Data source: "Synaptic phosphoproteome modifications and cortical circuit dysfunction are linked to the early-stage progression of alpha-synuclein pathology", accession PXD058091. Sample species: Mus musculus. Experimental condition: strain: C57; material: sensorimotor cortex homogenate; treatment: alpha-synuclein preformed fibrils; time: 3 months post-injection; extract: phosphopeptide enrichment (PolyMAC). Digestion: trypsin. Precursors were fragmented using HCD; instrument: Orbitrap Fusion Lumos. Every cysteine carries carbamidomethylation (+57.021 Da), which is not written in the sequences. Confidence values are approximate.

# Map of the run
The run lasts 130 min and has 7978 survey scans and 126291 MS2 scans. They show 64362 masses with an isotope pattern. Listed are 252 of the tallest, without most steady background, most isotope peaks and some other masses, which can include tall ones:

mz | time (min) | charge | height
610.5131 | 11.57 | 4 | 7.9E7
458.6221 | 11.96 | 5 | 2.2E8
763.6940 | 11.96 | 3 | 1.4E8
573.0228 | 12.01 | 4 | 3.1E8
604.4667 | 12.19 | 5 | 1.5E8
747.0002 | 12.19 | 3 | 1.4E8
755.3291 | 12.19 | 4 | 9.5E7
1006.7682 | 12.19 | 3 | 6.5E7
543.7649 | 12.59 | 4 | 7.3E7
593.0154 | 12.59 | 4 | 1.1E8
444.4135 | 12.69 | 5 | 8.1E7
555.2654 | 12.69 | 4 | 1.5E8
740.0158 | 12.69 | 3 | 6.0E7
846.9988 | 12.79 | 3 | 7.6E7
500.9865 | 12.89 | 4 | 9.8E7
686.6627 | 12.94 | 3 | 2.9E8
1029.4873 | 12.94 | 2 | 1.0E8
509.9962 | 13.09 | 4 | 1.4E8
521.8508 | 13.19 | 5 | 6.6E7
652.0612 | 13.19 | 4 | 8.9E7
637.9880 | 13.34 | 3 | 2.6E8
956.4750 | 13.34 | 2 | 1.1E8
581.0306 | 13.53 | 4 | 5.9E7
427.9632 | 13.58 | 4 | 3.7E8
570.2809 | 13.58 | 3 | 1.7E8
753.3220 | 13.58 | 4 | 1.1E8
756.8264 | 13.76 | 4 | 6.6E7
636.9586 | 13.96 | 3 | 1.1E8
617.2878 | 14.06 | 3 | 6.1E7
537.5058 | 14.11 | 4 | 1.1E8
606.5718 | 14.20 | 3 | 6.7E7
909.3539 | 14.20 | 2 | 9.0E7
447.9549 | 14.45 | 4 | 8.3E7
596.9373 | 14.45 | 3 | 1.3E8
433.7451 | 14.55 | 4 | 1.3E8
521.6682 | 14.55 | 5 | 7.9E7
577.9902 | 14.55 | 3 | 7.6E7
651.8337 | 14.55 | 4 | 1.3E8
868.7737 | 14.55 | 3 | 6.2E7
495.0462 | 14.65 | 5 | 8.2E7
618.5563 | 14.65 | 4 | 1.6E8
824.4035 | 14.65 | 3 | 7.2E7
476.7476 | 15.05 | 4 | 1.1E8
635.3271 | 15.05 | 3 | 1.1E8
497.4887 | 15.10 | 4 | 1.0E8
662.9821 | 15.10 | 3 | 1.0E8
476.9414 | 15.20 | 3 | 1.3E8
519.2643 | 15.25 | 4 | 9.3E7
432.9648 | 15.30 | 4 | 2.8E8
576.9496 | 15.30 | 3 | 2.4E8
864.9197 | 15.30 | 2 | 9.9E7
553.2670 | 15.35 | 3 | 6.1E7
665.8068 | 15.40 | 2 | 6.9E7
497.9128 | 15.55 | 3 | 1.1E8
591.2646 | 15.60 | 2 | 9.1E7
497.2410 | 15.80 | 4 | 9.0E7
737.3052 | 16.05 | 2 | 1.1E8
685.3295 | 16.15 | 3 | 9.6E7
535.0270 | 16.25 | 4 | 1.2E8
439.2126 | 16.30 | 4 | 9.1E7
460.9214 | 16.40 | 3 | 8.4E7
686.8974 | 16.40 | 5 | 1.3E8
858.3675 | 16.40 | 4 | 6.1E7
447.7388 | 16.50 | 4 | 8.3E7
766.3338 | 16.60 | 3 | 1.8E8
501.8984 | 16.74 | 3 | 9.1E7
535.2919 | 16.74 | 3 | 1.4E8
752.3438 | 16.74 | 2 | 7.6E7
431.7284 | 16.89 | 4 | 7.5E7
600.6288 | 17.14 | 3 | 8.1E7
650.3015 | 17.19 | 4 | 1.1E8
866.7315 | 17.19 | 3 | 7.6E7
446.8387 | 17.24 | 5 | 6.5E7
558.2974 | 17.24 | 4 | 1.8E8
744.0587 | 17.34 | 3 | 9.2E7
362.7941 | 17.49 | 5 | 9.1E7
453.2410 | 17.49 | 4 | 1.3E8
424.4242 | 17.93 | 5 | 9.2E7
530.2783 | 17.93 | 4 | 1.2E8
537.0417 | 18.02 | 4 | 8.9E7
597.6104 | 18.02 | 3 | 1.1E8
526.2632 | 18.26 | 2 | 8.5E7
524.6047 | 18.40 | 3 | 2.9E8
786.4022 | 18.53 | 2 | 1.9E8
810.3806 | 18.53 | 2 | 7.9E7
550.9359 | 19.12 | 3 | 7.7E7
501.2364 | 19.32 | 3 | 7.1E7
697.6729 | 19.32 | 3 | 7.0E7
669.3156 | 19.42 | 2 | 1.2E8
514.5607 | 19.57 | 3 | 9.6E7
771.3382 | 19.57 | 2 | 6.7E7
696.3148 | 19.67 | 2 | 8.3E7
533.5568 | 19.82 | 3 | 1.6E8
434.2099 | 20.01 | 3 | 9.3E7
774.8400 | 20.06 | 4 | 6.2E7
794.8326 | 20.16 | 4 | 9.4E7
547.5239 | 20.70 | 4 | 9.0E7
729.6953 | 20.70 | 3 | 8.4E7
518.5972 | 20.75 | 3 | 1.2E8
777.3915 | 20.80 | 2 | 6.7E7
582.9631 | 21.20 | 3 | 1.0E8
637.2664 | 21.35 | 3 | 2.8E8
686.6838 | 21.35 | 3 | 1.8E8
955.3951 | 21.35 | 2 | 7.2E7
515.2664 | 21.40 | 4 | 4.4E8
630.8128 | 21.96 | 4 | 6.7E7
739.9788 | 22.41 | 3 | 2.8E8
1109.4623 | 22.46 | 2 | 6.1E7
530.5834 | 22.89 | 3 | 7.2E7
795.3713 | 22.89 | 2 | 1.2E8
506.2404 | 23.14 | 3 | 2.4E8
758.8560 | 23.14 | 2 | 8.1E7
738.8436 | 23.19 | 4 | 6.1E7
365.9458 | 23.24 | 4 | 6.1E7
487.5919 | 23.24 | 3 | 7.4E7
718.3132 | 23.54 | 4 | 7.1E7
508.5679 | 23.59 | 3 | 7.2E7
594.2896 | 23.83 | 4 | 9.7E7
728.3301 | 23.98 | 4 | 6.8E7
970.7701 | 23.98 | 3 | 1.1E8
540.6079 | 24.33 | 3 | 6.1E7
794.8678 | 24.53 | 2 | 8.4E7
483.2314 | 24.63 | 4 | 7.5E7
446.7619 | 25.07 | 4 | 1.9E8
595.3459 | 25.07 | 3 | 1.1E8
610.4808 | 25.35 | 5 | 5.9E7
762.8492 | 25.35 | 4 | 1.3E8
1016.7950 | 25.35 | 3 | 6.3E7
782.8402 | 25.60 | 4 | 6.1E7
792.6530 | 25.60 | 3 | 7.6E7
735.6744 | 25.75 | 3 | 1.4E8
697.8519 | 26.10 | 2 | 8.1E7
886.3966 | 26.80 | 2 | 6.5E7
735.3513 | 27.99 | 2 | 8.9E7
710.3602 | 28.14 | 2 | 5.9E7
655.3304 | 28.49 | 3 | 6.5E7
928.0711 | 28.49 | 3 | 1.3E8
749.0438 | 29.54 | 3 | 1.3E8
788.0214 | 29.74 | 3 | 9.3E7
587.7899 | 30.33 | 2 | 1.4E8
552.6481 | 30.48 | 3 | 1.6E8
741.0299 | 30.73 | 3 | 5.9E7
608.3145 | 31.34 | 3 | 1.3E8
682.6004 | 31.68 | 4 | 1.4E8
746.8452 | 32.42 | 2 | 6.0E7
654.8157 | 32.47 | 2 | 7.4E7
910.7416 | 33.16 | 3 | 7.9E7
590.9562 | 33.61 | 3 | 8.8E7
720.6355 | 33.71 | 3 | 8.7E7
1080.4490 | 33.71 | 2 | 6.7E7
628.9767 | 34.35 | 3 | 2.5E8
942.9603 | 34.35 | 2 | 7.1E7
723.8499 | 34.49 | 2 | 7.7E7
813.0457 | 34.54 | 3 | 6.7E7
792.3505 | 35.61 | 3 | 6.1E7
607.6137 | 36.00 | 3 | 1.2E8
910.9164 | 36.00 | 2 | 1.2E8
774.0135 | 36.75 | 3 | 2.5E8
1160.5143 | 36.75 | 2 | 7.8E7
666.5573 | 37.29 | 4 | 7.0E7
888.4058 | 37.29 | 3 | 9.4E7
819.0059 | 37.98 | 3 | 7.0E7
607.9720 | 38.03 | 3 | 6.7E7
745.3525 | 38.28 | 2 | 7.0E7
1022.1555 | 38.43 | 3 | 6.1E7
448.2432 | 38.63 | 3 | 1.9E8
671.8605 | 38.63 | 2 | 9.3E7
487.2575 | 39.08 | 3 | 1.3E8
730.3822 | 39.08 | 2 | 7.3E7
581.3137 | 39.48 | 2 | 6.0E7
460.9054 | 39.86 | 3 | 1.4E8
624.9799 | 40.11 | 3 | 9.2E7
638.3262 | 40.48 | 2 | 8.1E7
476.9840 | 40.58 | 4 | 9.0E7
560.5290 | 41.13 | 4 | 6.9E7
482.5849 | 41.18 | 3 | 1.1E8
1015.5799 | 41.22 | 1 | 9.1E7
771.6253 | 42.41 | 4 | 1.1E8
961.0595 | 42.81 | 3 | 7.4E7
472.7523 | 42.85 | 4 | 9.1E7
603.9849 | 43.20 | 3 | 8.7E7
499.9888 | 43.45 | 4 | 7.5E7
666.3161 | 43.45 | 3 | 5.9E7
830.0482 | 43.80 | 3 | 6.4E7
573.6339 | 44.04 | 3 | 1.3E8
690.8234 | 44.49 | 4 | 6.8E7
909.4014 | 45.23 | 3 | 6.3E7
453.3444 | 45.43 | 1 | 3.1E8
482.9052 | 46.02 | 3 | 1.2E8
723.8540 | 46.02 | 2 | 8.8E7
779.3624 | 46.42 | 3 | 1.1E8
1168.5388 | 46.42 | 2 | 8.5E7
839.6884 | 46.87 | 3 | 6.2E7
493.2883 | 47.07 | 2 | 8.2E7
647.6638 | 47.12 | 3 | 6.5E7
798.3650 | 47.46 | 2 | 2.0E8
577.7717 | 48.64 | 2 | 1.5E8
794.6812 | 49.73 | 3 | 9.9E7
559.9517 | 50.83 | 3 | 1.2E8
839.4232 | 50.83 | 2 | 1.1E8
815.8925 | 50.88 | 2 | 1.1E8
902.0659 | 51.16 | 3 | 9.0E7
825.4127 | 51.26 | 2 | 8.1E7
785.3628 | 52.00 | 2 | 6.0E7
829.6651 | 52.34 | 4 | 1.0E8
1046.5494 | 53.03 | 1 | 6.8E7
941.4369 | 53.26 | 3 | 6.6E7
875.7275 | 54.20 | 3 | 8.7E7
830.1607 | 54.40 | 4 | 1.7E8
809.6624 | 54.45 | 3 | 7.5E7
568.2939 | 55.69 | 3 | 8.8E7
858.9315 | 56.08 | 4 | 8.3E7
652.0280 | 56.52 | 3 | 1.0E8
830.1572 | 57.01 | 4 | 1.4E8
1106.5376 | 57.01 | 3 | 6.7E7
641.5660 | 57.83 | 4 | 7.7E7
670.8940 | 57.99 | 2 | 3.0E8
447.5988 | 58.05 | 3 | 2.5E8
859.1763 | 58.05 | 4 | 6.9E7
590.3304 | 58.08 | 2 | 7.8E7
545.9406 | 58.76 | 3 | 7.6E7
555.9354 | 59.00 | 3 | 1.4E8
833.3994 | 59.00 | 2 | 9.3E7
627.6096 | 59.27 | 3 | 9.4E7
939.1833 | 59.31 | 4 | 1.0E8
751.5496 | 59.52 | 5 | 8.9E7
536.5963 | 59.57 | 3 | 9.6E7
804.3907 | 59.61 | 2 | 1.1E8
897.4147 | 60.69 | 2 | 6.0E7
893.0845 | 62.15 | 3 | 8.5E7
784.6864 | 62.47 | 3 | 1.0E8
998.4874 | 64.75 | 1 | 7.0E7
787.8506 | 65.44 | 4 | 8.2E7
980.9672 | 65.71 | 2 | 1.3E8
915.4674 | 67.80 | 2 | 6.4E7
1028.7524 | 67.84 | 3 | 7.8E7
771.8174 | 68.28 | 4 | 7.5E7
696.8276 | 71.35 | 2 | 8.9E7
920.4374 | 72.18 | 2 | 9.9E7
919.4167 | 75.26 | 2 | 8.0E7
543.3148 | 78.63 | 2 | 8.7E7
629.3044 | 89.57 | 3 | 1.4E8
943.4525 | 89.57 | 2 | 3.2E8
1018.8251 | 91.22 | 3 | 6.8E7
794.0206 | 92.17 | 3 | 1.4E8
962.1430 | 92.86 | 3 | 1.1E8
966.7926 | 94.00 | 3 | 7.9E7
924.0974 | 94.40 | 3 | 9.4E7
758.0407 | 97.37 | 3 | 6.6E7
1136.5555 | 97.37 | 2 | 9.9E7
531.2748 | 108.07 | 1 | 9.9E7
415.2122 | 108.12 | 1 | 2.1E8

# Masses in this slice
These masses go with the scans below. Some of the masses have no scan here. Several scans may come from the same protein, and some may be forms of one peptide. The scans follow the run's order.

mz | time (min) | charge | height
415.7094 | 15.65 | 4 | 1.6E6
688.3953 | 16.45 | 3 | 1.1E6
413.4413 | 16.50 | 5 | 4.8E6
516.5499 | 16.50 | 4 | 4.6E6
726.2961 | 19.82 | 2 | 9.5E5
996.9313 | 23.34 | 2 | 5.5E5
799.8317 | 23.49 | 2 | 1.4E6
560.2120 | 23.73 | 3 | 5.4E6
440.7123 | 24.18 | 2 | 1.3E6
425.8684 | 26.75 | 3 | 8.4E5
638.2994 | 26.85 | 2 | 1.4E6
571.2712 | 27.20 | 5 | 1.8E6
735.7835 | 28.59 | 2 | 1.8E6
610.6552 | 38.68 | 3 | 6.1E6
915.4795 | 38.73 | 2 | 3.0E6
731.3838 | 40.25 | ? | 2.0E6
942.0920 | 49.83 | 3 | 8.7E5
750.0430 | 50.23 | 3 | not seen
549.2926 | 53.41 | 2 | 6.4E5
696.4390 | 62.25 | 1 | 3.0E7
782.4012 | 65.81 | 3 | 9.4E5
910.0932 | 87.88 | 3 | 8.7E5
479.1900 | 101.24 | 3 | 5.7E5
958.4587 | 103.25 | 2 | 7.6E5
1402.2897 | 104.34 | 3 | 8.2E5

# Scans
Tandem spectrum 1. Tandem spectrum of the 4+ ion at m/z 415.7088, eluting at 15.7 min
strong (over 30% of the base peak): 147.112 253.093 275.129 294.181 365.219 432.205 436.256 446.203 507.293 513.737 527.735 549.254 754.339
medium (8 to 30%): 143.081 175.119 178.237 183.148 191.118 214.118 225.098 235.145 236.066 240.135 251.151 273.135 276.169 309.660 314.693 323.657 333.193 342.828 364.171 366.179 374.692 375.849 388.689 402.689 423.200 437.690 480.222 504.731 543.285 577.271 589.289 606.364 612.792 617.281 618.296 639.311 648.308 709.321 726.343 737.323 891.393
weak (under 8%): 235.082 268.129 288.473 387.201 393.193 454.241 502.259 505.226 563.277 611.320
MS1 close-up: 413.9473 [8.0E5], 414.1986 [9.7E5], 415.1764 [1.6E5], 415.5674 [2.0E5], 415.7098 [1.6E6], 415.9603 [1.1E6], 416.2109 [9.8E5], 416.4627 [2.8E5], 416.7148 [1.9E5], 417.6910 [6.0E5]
Assignments: 446.203 (b7++); 294.181 (y2); 253.093 (b2); 147.112 (y1); 754.339 (b6); 507.293 (y5); 527.735 (b8++); 436.256 (y4); 365.219 (y3); 617.281 (b5); 726.343 (a6); 214.118 (internal AAA); 480.222 (b4); 143.081 (internal AA); 366.179 (b3); 737.323 (b6-NH3); 612.792 (b10++); 225.098 (a2); 589.289 (a5); 437.690 (b7-NH3++); 577.271 (b9++); 276.169 (y2-H2O); 251.151 (internal HL); 606.364 (y6); 648.308 (b11++); 891.393 (b7); 235.082 (b2-H2O)
Peptide matches:
  DHLNHHHYVAAAFK	99%
Protein: Leucine-rich repeat-containing protein 4B (Lrrc4b, P0C192)

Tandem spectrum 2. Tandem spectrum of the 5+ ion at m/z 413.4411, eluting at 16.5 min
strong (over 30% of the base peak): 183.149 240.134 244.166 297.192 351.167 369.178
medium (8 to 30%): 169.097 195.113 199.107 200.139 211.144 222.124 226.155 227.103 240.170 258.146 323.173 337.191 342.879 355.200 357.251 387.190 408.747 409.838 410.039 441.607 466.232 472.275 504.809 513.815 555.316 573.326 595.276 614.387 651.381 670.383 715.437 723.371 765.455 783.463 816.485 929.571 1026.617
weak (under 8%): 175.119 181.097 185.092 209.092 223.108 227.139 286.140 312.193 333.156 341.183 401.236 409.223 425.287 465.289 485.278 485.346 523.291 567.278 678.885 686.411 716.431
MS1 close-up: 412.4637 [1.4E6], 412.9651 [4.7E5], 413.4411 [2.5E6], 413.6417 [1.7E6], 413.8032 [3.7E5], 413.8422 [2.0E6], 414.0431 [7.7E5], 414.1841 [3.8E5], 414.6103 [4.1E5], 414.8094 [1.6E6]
Assignments: 244.166 (y2); 240.134 (b2-H2O); 369.178 (b3-H2O); 183.149 (internal PL-CO); 297.192 (internal KPA); 226.155 (y2-H2O); 342.879 (y9+++); 227.103 (internal EP); 355.200 (internal KEP); 595.276 (b5-H2O); 816.485 (y7); 357.251 (y3); 715.437 (y6); 211.144 (internal PL); 513.815 (y9++); 387.190 (b3); 258.146 (b2); 651.381 (internal PEKPAK); 614.387 (y5); 466.232 (b4-H2O); 670.383 (internal PLTTEK); 200.139 (internal AK); 472.275 (internal TEKL); 409.838 (precursor-H2O^5); 169.097 (internal PA); 199.107 (internal EP-CO); 441.607 (y12+++); 1026.617 (y9); 410.039 (precursor-NH3^5); 504.809 (y9-H2O++); 723.371 (b6-H2O); 408.747 (y7++); 929.571 (y8); 523.291 (internal PEKPA); 209.092 (internal EP-H2O); 465.289 (y8++); 485.346 (y4); 312.193 (internal PLT); 185.092 (b3-H2O++); 425.287 (internal KPAK); 227.139 (y2-NH3)
Peptide matches:
  EKEPEKPAKPLTTEKLPK	99%
Protein: Stromal membrane-associated protein 1 (Smap1, Q91VZ6)

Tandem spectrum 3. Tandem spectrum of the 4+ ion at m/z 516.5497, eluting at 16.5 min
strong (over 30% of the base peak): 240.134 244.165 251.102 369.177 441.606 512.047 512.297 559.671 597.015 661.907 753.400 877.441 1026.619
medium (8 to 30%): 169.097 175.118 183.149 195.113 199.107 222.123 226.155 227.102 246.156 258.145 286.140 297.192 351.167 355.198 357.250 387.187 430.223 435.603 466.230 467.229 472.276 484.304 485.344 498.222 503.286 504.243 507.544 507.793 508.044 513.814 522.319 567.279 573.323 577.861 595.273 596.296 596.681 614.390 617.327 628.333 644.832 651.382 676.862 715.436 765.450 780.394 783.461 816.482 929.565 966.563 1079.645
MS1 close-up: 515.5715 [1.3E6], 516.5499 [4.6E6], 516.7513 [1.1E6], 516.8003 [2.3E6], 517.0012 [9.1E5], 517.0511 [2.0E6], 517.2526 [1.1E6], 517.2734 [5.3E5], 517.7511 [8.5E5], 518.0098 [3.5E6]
Same neutral mass as scan 2, at another charge and at about the same time. Recurring here: that scan's y4, y5, y6, y7, y8, y9, y9++ and y12+++.
Assignments: 512.047 (precursor-H2O++++); 240.134 (b2-H2O); 244.165 (y2); 512.297 (precursor-NH3++++); 661.907 (y12++); 369.177 (b3-H2O); 1026.619 (y9); 559.671 (y15+++); 441.606 (y12+++); 513.814 (y9++); 816.482 (y7); 715.436 (y6); 387.187 (b3); 226.155 (y2-H2O); 297.192 (internal KPA); 595.273 (b5-H2O); 227.102 (internal EP); 355.198 (internal KEP); 258.145 (b2); 651.382 (internal PEKPAK); 577.861 (y10++); 466.230 (b4-H2O); 199.107 (internal EP-CO); 614.390 (y5); 169.097 (internal PA); 357.250 (y3); 484.304 (y13+++); 485.344 (y4); 472.276 (internal TEKL); 929.565 (y8)
Peptide matches:
  EKEPEKPAKPLTTEKLPK	99%
Protein: Stromal membrane-associated protein 1 (Smap1, Q91VZ6)
Apparently also in the isolation window: KREDCSPADKPYIEEAR, 4+, precursor 516.75. Ions: 175.118 (y1); 246.156 (y2); 504.243 (y4); 617.327 (y5); 780.394 (y6); 877.441 (y7)

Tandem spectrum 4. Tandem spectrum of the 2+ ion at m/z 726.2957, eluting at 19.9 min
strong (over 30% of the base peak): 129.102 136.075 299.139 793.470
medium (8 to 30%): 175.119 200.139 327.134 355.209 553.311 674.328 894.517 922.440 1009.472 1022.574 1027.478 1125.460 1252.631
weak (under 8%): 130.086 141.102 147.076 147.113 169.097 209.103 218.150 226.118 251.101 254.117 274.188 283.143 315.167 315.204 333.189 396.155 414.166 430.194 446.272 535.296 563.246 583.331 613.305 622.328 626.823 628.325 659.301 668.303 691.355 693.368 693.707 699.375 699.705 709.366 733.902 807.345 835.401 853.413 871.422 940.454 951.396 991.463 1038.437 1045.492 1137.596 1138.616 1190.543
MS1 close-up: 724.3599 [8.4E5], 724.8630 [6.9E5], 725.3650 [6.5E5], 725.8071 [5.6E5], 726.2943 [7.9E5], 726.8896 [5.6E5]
Assignments: 136.075 (Y immonium); 299.139 (a2); 129.102 (y1-H2O); 553.311 (y5); 327.134 (b2); 1125.460 (y11); 1027.478 (y11-H3PO4); 355.209 (y3); 200.139 (y2-H2O); 218.150 (y2); 147.113 (y1); 940.454 (y10-H3PO4); 622.328 (y6-H3PO4); 209.103 (internal HA); 130.086 (y1-NH3); 1038.437 (y10); 951.396 (y9); 709.366 (y7-H3PO4); 414.166 (b3); 853.413 (y9-H3PO4); 396.155 (b3-H2O); 251.101 (internal YS); 1190.543 (y12-H3PO4); 807.345 (y7); 535.296 (y5-H2O)
Peptide matches:
  YYSSGSSS(+79.97)PTHAK	95%
Protein: Claudin-11 (Cldn11, Q60771)

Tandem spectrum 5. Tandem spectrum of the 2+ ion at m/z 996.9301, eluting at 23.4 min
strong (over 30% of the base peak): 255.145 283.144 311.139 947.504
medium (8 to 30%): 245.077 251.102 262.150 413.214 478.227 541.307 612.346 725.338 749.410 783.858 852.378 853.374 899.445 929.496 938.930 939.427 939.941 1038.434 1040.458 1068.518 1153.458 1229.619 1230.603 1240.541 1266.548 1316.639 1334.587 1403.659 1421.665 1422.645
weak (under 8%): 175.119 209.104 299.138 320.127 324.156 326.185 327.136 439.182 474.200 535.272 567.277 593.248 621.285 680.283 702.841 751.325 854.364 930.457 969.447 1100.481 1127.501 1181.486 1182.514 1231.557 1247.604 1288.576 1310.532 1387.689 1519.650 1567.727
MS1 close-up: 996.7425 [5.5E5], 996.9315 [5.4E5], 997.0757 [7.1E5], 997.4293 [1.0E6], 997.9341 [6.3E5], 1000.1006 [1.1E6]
Assignments: 283.144 (a2); 311.139 (b2); 255.145 (y2); 947.504 (y9); 612.346 (y6); 541.307 (y5); 413.214 (y4); 749.410 (y7); 251.102 (internal YS); 929.496 (y9-H2O); 1421.665 (y15-H3PO4); 1247.604 (y13-H3PO4); 751.325 (y15-H2O++); 299.138 (internal YY-CO); 327.136 (internal YY); 1519.650 (y15); 474.200 (b3); 326.185 (y3); 209.104 (internal HA); 1288.576 (y12)
Peptide matches:
  FYYSSGSSS(+79.97)PTHAKSAHV	70%
  FYYSSGS(+79.97)SSPTHAKSAHV	10%
  FYYSSGSS(+79.97)SPTHAKSAHV	10%
Protein: Claudin-11 (Cldn11, Q60771)

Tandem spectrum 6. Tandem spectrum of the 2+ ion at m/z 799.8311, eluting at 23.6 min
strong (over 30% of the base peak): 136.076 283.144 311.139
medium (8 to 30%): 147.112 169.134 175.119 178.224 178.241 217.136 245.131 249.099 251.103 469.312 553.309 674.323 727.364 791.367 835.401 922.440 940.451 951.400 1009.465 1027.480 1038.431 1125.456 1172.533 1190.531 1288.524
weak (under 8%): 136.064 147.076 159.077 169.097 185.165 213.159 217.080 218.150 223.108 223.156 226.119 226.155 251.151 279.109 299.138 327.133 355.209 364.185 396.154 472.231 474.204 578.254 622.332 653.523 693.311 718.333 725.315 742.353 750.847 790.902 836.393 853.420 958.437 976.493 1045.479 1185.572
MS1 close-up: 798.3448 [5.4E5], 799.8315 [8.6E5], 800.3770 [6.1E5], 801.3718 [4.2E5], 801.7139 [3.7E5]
Compared with scan 4, the neutral mass is about 147.07 Da heavier. Shared peaks include that scan's y1, y2, y3, y5, y9, y10 and y11. Shifted by that mass: scan 4's b2 to 474.204 (b3 here).
Assignments: 283.144 (a2); 136.076 (Y immonium); 311.139 (b2); 553.309 (y5); 1027.480 (y11-H3PO4); 951.400 (y9); 1038.431 (y10); 147.112 (y1); 1125.456 (y11); 940.451 (y10-H3PO4); 1288.524 (y12); 1190.531 (y12-H3PO4); 251.103 (internal YS); 223.108 (internal YS-CO); 299.138 (internal YY-CO); 853.420 (y9-H3PO4); 750.847 (precursor-H3PO4++); 622.332 (y6-H3PO4); 355.209 (y3); 474.204 (b3); 327.133 (internal YY); 218.150 (y2)
Peptide matches:
  FYYSSGSSS(+79.97)PTHAK	75%
  FYYSSGS(+79.97)SSPTHAK	15%
Protein: Claudin-11 (Cldn11, Q60771)

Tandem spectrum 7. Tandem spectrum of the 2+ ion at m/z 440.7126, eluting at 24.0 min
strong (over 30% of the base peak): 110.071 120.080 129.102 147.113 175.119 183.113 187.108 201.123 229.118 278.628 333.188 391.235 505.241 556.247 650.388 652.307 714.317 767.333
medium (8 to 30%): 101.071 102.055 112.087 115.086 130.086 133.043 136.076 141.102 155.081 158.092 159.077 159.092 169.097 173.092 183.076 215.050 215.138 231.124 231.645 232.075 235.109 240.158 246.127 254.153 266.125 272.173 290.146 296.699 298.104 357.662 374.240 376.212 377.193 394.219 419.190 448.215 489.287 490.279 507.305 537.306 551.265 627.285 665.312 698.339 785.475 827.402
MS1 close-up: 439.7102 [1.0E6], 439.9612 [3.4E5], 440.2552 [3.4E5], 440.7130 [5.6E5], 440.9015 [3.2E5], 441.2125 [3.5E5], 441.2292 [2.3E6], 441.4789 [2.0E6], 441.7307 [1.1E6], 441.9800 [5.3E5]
Assignments: 201.123 (a2); 652.307 (y6); 175.119 (y1); 767.333 (y7); 120.080 (F immonium); 333.188 (y3); 505.241 (y5); 229.118 (b2); 158.092 (y1-NH3); 112.087 (R-NH3 immonium); 448.215 (y4)
Peptide matches:
  IDFGDSAR	99%
Protein: Guanine nucleotide-binding protein G(i) subunit alpha-1 (Gnai1, B2RSH2)
Apparently also in the isolation window: KHQLLEADISAHEDR, 4+, precursor 441.23. Ions: 290.146 (y2); 394.219 (b3); 419.190 (y3); 507.305 (b4); 556.247 (y4); 627.285 (y5); 714.317 (y6); 827.402 (y7)

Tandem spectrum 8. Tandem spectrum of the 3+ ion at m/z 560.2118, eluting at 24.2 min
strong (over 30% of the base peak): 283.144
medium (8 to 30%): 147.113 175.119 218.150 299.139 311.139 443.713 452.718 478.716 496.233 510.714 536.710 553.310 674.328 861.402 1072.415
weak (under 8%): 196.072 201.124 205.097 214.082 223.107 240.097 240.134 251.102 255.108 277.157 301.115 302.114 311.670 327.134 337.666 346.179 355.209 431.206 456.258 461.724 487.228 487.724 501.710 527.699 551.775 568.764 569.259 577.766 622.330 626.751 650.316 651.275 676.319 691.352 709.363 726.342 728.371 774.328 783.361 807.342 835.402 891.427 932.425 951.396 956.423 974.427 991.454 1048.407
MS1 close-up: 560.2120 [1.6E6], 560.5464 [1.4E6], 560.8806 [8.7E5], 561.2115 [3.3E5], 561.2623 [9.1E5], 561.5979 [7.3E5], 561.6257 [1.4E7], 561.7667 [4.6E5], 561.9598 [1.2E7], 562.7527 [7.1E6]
Against scan 4, the neutral mass is about 227.04 Da heavier. Shared peaks include scan 4's y1, y2, y3, y5, y7 and y9.
Assignments: 283.144 (a2); 311.139 (b2); 553.310 (y5); 510.714 (y10-H3PO4++); 147.113 (y1); 218.150 (y2); 201.124 (y2-NH3); 709.363 (y7-H3PO4); 622.330 (y6-H3PO4); 311.670 (y6-H3PO4++); 355.209 (y3); 951.396 (y9); 277.157 (y5++); 456.258 (y4); 807.342 (y7)
Peptide matches:
  FYYSS(+79.97)GSSS(+79.97)PTHAK	70%
  FYYSSGS(+79.97)SS(+79.97)PTHAK	10%
  FYY(+79.97)SSGSSS(+79.97)PTHAK	5%
  FYYS(+79.97)SGSSS(+79.97)PTHAK	5%
Protein: Claudin-11 (Cldn11, Q60771)

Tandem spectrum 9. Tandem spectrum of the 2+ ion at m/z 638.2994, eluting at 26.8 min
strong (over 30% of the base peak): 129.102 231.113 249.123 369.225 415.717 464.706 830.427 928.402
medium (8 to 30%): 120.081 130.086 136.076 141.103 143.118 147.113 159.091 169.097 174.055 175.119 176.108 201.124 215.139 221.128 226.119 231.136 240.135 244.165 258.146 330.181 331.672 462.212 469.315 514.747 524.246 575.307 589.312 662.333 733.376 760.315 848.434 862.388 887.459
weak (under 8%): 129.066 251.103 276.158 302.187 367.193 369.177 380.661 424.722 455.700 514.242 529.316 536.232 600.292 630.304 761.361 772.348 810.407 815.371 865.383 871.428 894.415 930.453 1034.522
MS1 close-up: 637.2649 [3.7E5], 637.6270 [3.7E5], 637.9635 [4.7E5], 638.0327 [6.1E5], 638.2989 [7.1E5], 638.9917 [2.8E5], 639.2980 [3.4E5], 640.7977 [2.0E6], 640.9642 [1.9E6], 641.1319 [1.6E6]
Assignments: 830.427 (y8-H3PO4); 464.706 (y8++); 369.225 (y3); 231.113 (b2-H2O); 415.717 (y8-H3PO4++); 928.402 (y8); 249.123 (b2); 175.119 (y1); 330.181 (b3-H2O); 120.081 (F immonium); 733.376 (y7-H3PO4); 221.128 (a2); 589.312 (precursor-H3PO4++); 575.307 (y5-H3PO4); 169.097 (internal PA); 662.333 (y6-H3PO4); 514.747 (y9++ iso1); 141.103 (internal PA-CO); 201.124 (internal TV); 331.672 (y6-H3PO4++); 760.315 (y6); 455.700 (y8-H2O++); 514.242 (y9++); 380.661 (y6++); 367.193 (y7-H3PO4++)
Peptide matches:
  FTVPASHS(+79.97)PPR	95%
Protein: Neuronal tyrosine-phosphorylated phosphoinositide-3-kinase adapter 2 (Nyap2, Q8BM65)

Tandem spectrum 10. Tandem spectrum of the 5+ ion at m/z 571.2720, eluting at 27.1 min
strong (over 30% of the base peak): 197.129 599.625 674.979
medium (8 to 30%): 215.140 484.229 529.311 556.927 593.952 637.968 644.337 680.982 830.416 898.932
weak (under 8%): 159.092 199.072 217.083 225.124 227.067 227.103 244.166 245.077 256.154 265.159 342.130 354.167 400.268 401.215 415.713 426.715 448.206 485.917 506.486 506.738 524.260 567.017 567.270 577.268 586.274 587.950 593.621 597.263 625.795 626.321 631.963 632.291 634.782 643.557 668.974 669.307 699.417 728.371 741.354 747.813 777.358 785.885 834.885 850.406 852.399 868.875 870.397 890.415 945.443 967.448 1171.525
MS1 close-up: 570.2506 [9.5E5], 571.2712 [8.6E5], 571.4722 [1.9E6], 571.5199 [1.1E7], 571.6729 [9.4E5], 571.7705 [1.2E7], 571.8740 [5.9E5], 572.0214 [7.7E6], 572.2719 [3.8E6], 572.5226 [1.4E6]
Assignments: nothing assigned
Peptide matches: unassigned

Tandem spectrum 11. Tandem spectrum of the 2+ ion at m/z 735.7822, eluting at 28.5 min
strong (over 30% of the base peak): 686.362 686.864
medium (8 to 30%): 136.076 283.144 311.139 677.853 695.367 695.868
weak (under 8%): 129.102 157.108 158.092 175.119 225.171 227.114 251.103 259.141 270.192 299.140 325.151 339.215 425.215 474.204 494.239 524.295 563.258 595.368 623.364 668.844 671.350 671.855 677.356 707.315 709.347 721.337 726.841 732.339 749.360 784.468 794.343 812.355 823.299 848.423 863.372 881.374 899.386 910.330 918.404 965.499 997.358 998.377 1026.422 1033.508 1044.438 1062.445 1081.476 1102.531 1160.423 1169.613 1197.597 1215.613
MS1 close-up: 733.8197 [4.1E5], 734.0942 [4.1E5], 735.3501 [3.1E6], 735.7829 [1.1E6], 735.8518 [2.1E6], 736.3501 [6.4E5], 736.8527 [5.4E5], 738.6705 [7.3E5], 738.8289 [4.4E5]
Assignments: 283.144 (a2); 136.076 (Y immonium); 311.139 (b2); 425.215 (y4); 997.358 (y10); 1160.423 (y11); 227.114 (y2); 910.330 (y9); 899.386 (y10-H3PO4); 494.239 (y5-H3PO4); 823.299 (y8); 1062.445 (y11-H3PO4); 812.355 (y9-H3PO4); 474.204 (b3)
Peptide matches:
  FYYSSGSSS(+79.97)PTHA	80%
  FYYSSGSS(+79.97)SPTHA	10%
  FYYSSGS(+79.97)SSPTHA	5%
Protein: Claudin-11 (Cldn11, Q60771)

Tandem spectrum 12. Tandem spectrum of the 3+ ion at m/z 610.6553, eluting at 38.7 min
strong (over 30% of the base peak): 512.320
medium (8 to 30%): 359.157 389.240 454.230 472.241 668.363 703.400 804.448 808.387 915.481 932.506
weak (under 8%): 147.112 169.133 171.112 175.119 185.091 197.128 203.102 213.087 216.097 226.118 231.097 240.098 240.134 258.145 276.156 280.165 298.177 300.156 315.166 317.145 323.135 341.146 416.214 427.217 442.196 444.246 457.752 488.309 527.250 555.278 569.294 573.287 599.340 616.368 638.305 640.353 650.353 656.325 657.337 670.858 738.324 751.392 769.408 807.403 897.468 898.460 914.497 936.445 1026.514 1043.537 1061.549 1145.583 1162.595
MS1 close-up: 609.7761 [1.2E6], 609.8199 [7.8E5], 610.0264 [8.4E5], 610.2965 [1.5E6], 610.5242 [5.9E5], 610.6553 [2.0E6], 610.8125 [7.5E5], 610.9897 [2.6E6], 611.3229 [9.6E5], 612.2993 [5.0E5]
Assignments: 472.241 (b4); 804.448 (y7); 703.400 (y6); 668.363 (b6); 932.506 (y8); 359.157 (b3); 915.481 (y8-NH3); 454.230 (b4-H2O); 389.240 (y3); 555.278 (b10-H2O++); 276.156 (y2); 569.294 (b5); 147.112 (y1); 488.309 (y4); 258.145 (y2-H2O); 769.408 (b7); 341.146 (b3-H2O); 169.133 (internal PV-CO); 231.097 (internal TE); 751.392 (b7-H2O); 656.325 (internal PVTEQT); 898.460 (b8); 197.128 (internal PV); 616.368 (y5); 203.102 (internal TE-CO); 914.497 (y8-H2O); 1043.537 (y9-H2O); 416.214 (internal TSQV); 1026.514 (b9); 457.752 (y8-H2O++); 1061.549 (y9); 315.166 (internal SQV); 427.217 (internal PVTE); 670.858 (y12-H2O++); 216.097 (internal SQ); 1162.595 (y10); 298.177 (internal PVT); 444.246 (a4); 280.165 (internal PVT-H2O); 573.287 (y10-NH3++); 650.353 (b6-H2O); 599.340 (y5-NH3); 213.087 (internal TE-H2O); 317.145 (internal QTS)
Peptide matches:
  DDKIPVTEQTSQVIEK	99%
Protein: Endoplasmic reticulum junction formation protein lunapark (Lnpk, Q7TQ95)

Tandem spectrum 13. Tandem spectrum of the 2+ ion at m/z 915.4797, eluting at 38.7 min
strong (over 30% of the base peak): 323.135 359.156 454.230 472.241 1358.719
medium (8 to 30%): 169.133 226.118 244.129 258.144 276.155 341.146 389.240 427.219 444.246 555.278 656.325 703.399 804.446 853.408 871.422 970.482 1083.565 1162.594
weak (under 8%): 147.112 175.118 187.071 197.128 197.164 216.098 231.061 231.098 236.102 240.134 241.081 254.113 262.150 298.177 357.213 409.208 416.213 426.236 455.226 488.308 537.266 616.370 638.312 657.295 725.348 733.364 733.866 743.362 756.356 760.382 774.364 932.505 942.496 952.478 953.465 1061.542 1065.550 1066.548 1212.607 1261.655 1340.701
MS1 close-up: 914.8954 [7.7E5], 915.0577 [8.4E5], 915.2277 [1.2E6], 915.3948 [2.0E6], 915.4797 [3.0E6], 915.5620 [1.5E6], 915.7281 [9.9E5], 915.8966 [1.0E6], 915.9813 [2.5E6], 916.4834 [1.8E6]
The same neutral mass as scan 12, in a different charge state and at about the same time. Shared peaks include scan 12's y3, y4, y5, y6, y7, y8, y9 and y10.
Assignments: 1358.719 (y12); 472.241 (b4); 454.230 (b4-H2O); 359.156 (b3); 341.146 (b3-H2O); 1162.594 (y10); 444.246 (a4); 555.278 (b10-H2O++); 703.399 (y6); 656.325 (internal PVTEQT); 804.446 (y7); 389.240 (y3); 244.129 (internal DK); 258.144 (y2-H2O); 169.133 (internal PV-CO); 427.219 (internal PVTE); 276.155 (y2); 147.112 (y1); 932.505 (y8); 1340.701 (y12-H2O); 197.128 (internal PV); 1061.542 (y9); 298.177 (internal PVT); 1261.655 (y11); 488.308 (y4); 416.213 (internal TSQV); 231.098 (internal TE); 231.061 (b2); 216.098 (internal SQ); 616.370 (y5); 357.213 (internal DKI)
Peptide matches:
  DDKIPVTEQTSQVIEK	99%
Protein: Endoplasmic reticulum junction formation protein lunapark (Lnpk, Q7TQ95)

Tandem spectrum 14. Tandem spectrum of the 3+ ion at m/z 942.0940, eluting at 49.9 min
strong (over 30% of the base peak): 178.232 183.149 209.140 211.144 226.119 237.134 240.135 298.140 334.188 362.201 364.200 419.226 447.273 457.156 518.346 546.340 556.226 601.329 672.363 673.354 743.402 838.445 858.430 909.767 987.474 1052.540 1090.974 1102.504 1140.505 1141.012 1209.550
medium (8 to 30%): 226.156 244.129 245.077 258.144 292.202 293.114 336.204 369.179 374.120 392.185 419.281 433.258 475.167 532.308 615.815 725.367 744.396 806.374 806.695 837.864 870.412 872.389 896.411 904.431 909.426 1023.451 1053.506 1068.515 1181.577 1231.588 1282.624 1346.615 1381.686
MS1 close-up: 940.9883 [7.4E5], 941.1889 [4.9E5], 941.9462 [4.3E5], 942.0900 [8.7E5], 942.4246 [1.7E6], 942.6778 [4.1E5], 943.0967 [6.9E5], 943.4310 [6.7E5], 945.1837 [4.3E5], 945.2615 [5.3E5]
Assignments: 237.134 (internal VH); 1102.504 (y11-H3PO4); 743.402 (y8-H3PO4); 909.767 (precursor-H3PO4+++ iso1); 419.226 (y4); 546.340 (b5); 987.474 (y10-H3PO4); 211.144 (b2); 447.273 (b4); 209.140 (internal VH-CO); 334.188 (internal PVH); 601.329 (y6-H3PO4); 1141.012 (y21-H3PO4++ iso1); 183.149 (a2); 1052.540 (b9); 672.363 (y7-H3PO4); 1090.974 (y20-H3PO4++); 858.430 (y9-H3PO4); 1140.505 (y21-H3PO4++); 518.346 (a5); 838.445 (b7); 362.201 (y3); 1181.577 (b10); 433.258 (internal PVHV); 532.308 (y5); 258.144 (y2-NH3); 336.204 (internal VHV); 725.367 (internal PVHVYE); 245.077 (internal DE); 293.114 (internal YE); 374.120 (internal DEE); 244.129 (internal DK); 870.412 (b15++); 909.426 (precursor-H3PO4+++); 292.202 (b3-H2O)
Peptide matches:
  LPVHVYEVDEEADKDEDAAS(+79.97)LGSQK	99%
Protein: Dedicator of cytokinesis protein 9 (Dock9, Q8BIK4)

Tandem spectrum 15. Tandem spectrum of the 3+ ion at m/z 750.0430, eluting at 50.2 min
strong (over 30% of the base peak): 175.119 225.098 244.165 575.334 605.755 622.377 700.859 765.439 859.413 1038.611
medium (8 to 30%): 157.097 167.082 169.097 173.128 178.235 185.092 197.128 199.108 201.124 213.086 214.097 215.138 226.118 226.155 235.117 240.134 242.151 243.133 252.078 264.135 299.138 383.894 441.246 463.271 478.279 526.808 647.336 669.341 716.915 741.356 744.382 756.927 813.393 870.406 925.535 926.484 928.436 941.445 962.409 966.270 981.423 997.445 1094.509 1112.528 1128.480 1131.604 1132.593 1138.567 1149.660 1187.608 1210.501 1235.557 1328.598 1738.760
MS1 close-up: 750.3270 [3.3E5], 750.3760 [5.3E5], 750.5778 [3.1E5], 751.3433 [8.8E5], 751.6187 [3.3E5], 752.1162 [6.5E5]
Assignments: 1038.611 (b9); 859.413 (y9); 244.165 (y2); 605.755 (y12++); 925.535 (b8); 928.436 (y10-H3PO4); 647.336 (y7); 1210.501 (y12); 1112.528 (y12-H3PO4); 226.155 (y2-H2O); 669.341 (internal PSLELE); 463.271 (b8++); 441.246 (y5-H2O)
Peptide matches:
  KKPSLELELPSS(+79.97)PDSTGGTPK	85%
  KKPSLELELPS(+79.97)SPDSTGGTPK	5%
Protein: Teashirt homolog 3 (Tshz3, Q8CGV9)

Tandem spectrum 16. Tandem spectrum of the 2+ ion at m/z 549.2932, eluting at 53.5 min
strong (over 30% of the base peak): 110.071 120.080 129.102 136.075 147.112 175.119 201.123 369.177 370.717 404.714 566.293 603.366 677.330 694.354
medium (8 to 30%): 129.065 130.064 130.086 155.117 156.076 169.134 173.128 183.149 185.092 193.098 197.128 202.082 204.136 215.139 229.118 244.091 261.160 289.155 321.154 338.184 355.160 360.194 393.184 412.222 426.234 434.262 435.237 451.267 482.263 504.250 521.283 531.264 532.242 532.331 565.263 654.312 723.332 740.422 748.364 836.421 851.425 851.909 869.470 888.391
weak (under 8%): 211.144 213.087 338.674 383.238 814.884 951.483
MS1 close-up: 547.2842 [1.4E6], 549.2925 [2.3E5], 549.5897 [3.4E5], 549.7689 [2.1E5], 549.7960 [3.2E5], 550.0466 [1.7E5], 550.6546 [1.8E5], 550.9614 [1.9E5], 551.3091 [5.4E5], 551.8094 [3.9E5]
Assignments: 110.071 (H immonium); 603.366 (y5); 201.123 (a2); 175.119 (y1); 370.717 (y6++); 740.422 (y6); 532.331 (y4); 426.234 (y7-H2O++); 435.237 (y7++); 869.470 (y7); 229.118 (b2)
Peptide matches:
  DLEHAMLLR	80%
  other	20%
Protein: Serine/threonine-protein kinase TAO1 (Taok1, Q5F2E8), if the peptide is right

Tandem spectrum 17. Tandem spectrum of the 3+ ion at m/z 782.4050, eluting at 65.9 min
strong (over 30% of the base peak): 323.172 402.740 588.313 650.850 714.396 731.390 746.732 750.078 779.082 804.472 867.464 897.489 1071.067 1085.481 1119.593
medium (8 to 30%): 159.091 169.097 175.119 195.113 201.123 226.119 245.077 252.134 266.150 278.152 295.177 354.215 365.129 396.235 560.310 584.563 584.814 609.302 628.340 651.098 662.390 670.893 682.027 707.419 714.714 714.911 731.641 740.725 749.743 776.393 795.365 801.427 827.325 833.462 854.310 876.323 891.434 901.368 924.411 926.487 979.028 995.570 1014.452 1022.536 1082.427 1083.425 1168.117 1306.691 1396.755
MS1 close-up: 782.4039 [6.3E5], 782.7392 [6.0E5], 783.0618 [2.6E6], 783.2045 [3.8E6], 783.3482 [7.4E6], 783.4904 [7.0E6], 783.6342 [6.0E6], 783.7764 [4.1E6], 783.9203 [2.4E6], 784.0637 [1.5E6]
Assignments: 804.472 (y8); 750.078 (precursor-H3PO4+++ iso1); 402.740 (y8++); 175.119 (y1); 396.235 (b4-H3PO4); 707.419 (y7); 749.743 (precursor-H3PO4+++); 1306.691 (b14-H3PO4); 354.215 (y7++); 776.393 (precursor-H2O+++); 1396.755 (y14)
Peptide matches:
  RLGS(+79.97)PATSVPGMGLHPPGPPLAR	70%
  RLGSPATS(+79.97)VPGMGLHPPGPPLAR	10%
  RLGSPAT(+79.97)SVPGMGLHPPGPPLAR	5%
  other	15%
Protein: Endoplasmic reticulum junction formation protein lunapark (Lnpk, Q7TQ95)

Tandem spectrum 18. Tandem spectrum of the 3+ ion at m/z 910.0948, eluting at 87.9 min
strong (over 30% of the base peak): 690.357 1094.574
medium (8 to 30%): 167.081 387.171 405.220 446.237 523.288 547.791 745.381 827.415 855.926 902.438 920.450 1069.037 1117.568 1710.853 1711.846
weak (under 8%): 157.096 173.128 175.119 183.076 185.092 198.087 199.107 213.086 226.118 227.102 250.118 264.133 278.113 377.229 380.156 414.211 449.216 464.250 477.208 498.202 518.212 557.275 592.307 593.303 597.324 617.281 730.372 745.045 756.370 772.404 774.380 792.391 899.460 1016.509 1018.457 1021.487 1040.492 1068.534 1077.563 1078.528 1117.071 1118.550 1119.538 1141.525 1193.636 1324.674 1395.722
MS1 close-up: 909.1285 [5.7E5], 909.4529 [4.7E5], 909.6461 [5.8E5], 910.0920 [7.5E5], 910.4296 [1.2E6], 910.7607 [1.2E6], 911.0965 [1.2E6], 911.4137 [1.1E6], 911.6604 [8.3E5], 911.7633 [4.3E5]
Assignments: 1094.574 (y10); 690.357 (y6); 547.791 (y10++); 1117.568 (y21++ iso1); 446.237 (y4); 855.926 (y16++); 827.415 (y7); 523.288 (internal PPSLQ); 1711.846 (y16 iso1); 387.171 (internal PSMA); 167.081 (internal PS-H2O); 920.450 (b9-H3PO4); 1069.037 (y20++ iso1); 1710.853 (y16); 1117.071 (y21++); 1193.636 (y11); 414.211 (y7++); 597.324 (y11++); 1324.674 (y12); 617.281 (internal PSMAMV); 792.391 (b8-H3PO4); 185.092 (internal PS); 1068.534 (y20++); 175.119 (y1); 518.212 (internal PSMAM); 226.118 (internal QP); 1395.722 (y13); 593.303 (y5); 157.096 (internal PS-CO); 183.076 (b2-H2O)
Peptide matches:
  EAQS(+79.97)PPSLQPSMAMVPGLHPFPSSR	99%
Protein: Serine/threonine-protein kinase WNK3 (Wnk3, Q80XP9)

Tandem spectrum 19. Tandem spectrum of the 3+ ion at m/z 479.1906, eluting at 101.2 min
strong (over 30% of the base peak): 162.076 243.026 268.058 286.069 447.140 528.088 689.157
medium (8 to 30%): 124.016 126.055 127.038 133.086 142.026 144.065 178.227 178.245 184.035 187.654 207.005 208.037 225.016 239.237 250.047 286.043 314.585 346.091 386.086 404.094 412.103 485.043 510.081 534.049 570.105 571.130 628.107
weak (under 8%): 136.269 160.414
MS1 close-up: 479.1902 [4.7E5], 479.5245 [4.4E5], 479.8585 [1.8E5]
Assignments: nothing assigned
Peptide matches: no peptide assigned

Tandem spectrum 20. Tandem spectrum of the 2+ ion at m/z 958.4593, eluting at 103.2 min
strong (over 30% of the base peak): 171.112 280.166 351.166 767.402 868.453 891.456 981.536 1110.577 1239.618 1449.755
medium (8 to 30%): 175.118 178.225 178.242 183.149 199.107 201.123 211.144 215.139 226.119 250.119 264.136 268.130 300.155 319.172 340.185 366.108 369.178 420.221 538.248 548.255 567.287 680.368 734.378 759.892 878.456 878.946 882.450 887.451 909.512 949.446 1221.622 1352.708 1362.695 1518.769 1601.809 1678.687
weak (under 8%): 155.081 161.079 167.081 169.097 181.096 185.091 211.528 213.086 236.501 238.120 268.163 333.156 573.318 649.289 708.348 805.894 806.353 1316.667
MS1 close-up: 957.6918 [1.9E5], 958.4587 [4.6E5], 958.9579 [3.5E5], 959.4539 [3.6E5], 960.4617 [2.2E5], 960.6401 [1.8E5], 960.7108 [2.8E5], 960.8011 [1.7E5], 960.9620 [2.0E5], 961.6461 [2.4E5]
Assignments: 1449.755 (y13); 1239.618 (y11); 1110.577 (y10); 981.536 (y9); 868.453 (y8); 767.402 (y7); 171.112 (a2); 199.107 (b2); 567.287 (y5); 759.892 (y14-H3PO4++); 369.178 (b4-H3PO4); 1518.769 (y14-H3PO4); 1352.708 (y12); 175.118 (y1); 319.172 (y3); 420.221 (y4); 366.108 (internal PTS(+79.97)); 183.149 (internal PL-CO); 680.368 (y6); 949.446 (precursor-H2O++); 211.144 (internal PL); 215.139 (internal LT); 201.123 (internal SL); 300.155 (b3); 340.185 (internal PLE); 708.348 (b7-H3PO4); 181.096 (b2-H2O)
Peptide matches:
  TPTS(+79.97)PLEELTSLFTSGR	99%
Protein: Neuronal tyrosine-phosphorylated phosphoinositide-3-kinase adapter 2 (Nyap2, Q8BM65)

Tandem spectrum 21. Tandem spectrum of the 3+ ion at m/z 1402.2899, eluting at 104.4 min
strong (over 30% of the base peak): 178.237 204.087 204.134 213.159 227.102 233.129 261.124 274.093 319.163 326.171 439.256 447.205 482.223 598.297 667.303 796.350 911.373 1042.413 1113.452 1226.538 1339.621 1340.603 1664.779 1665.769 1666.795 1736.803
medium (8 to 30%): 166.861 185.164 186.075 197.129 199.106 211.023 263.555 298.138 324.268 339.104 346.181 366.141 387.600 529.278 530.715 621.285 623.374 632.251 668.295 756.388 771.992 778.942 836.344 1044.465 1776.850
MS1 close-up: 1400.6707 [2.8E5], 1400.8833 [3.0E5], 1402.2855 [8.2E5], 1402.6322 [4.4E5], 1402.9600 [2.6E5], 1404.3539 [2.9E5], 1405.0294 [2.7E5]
Assignments: 1113.452 (y10); 1665.769 (y15 iso1); 1664.779 (y15); 1042.413 (y9); 667.303 (y6); 1226.538 (y11); 326.171 (internal PEV); 482.223 (y4); 447.205 (internal PYW); 796.350 (y7); 204.134 (y2); 911.373 (y8); 319.163 (y3); 1339.621 (y12); 439.256 (internal PEVI); 298.138 (internal APE); 623.374 (internal PEVILA)
Peptide matches:
  LADFGSASMAS(+79.97)PANSFVGTPYWMAPEVILAMDEGQYDGK via the M+1 peak	50%
  LADFGSASMASPANSFVGT(+79.97)PYWMAPEVILAMDEGQYDGK via the M+1 peak	10%
  LADFGSAS(+79.97)MASPANSFVGTPYWMAPEVILAMDEGQYDGK via the M+1 peak	10%
  LADFGS(+79.97)ASMASPANSFVGTPYWMAPEVILAMDEGQYDGK via the M+1 peak	5%
  other	25%
Protein: Serine/threonine-protein kinase TAO1 (Taok1, Q5F2E8) (or a close relative), if the peptide is right

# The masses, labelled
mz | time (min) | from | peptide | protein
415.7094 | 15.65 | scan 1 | DHLNHHHYVAAAFK | Lrrc4b
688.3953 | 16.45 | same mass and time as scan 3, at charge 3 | EKEPEKPAKPLTTEKLPK | Smap1
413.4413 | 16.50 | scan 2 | EKEPEKPAKPLTTEKLPK | Smap1
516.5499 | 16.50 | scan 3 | EKEPEKPAKPLTTEKLPK | Smap1
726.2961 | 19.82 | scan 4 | YYSSGSSS(+79.97)PTHAK | Cldn11
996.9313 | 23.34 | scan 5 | FYYSSGSSS(+79.97)PTHAKSAHV (site uncertain) | Cldn11
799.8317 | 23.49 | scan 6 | FYYSSGSSS(+79.97)PTHAK (site uncertain) | Cldn11
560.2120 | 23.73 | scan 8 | FYYSS(+79.97)GSSS(+79.97)PTHAK (site uncertain) | Cldn11
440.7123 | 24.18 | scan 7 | IDFGDSAR | Gnai1
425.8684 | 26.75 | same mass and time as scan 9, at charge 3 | FTVPASHS(+79.97)PPR | Nyap2
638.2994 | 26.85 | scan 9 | FTVPASHS(+79.97)PPR | Nyap2
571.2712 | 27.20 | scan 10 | unassigned | -
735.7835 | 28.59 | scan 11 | FYYSSGSSS(+79.97)PTHA (site uncertain) | Cldn11
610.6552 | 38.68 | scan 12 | DDKIPVTEQTSQVIEK | Lnpk
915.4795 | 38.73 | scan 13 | DDKIPVTEQTSQVIEK | Lnpk
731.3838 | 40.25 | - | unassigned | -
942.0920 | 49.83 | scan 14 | LPVHVYEVDEEADKDEDAAS(+79.97)LGSQK | Dock9
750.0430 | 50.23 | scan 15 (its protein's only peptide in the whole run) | KKPSLELELPSS(+79.97)PDSTGGTPK (site uncertain) | Tshz3 (rests on one peptide)
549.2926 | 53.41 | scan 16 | DLEHAMLLR (uncertain) | Taok1, if the peptide is right
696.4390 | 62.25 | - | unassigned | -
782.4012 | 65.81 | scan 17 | RLGS(+79.97)PATSVPGMGLHPPGPPLAR (site uncertain) | Lnpk
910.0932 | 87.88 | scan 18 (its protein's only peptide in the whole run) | EAQS(+79.97)PPSLQPSMAMVPGLHPFPSSR | Wnk3 (rests on one peptide)
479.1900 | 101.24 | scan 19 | unassigned | -
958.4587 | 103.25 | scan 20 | TPTS(+79.97)PLEELTSLFTSGR | Nyap2
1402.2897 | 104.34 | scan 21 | LADFGSASMAS(+79.97)PANSFVGTPYWMAPEVILAMDEGQYDGK via the M+1 peak (uncertain) | Taok1 (or a close relative), if the peptide is right

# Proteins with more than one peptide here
- Scans 4, 5, 6, 8 and 11: 4 peptides of Claudin-11 (Cldn11, Q60771). These scans cover residues 190-207 of its 207 residues.
- Scans 9 and 20: 2 peptides of Neuronal tyrosine-phosphorylated phosphoinositide-3-kinase adapter 2 (Nyap2, Q8BM65). These scans cover residues 177-187 and 535-551 of its 682 residues.
- Scans 12, 13 and 17: 2 peptides of Endoplasmic reticulum junction formation protein lunapark (Lnpk, Q7TQ95). These scans cover residues 219-241 and 363-378 of its 425 residues.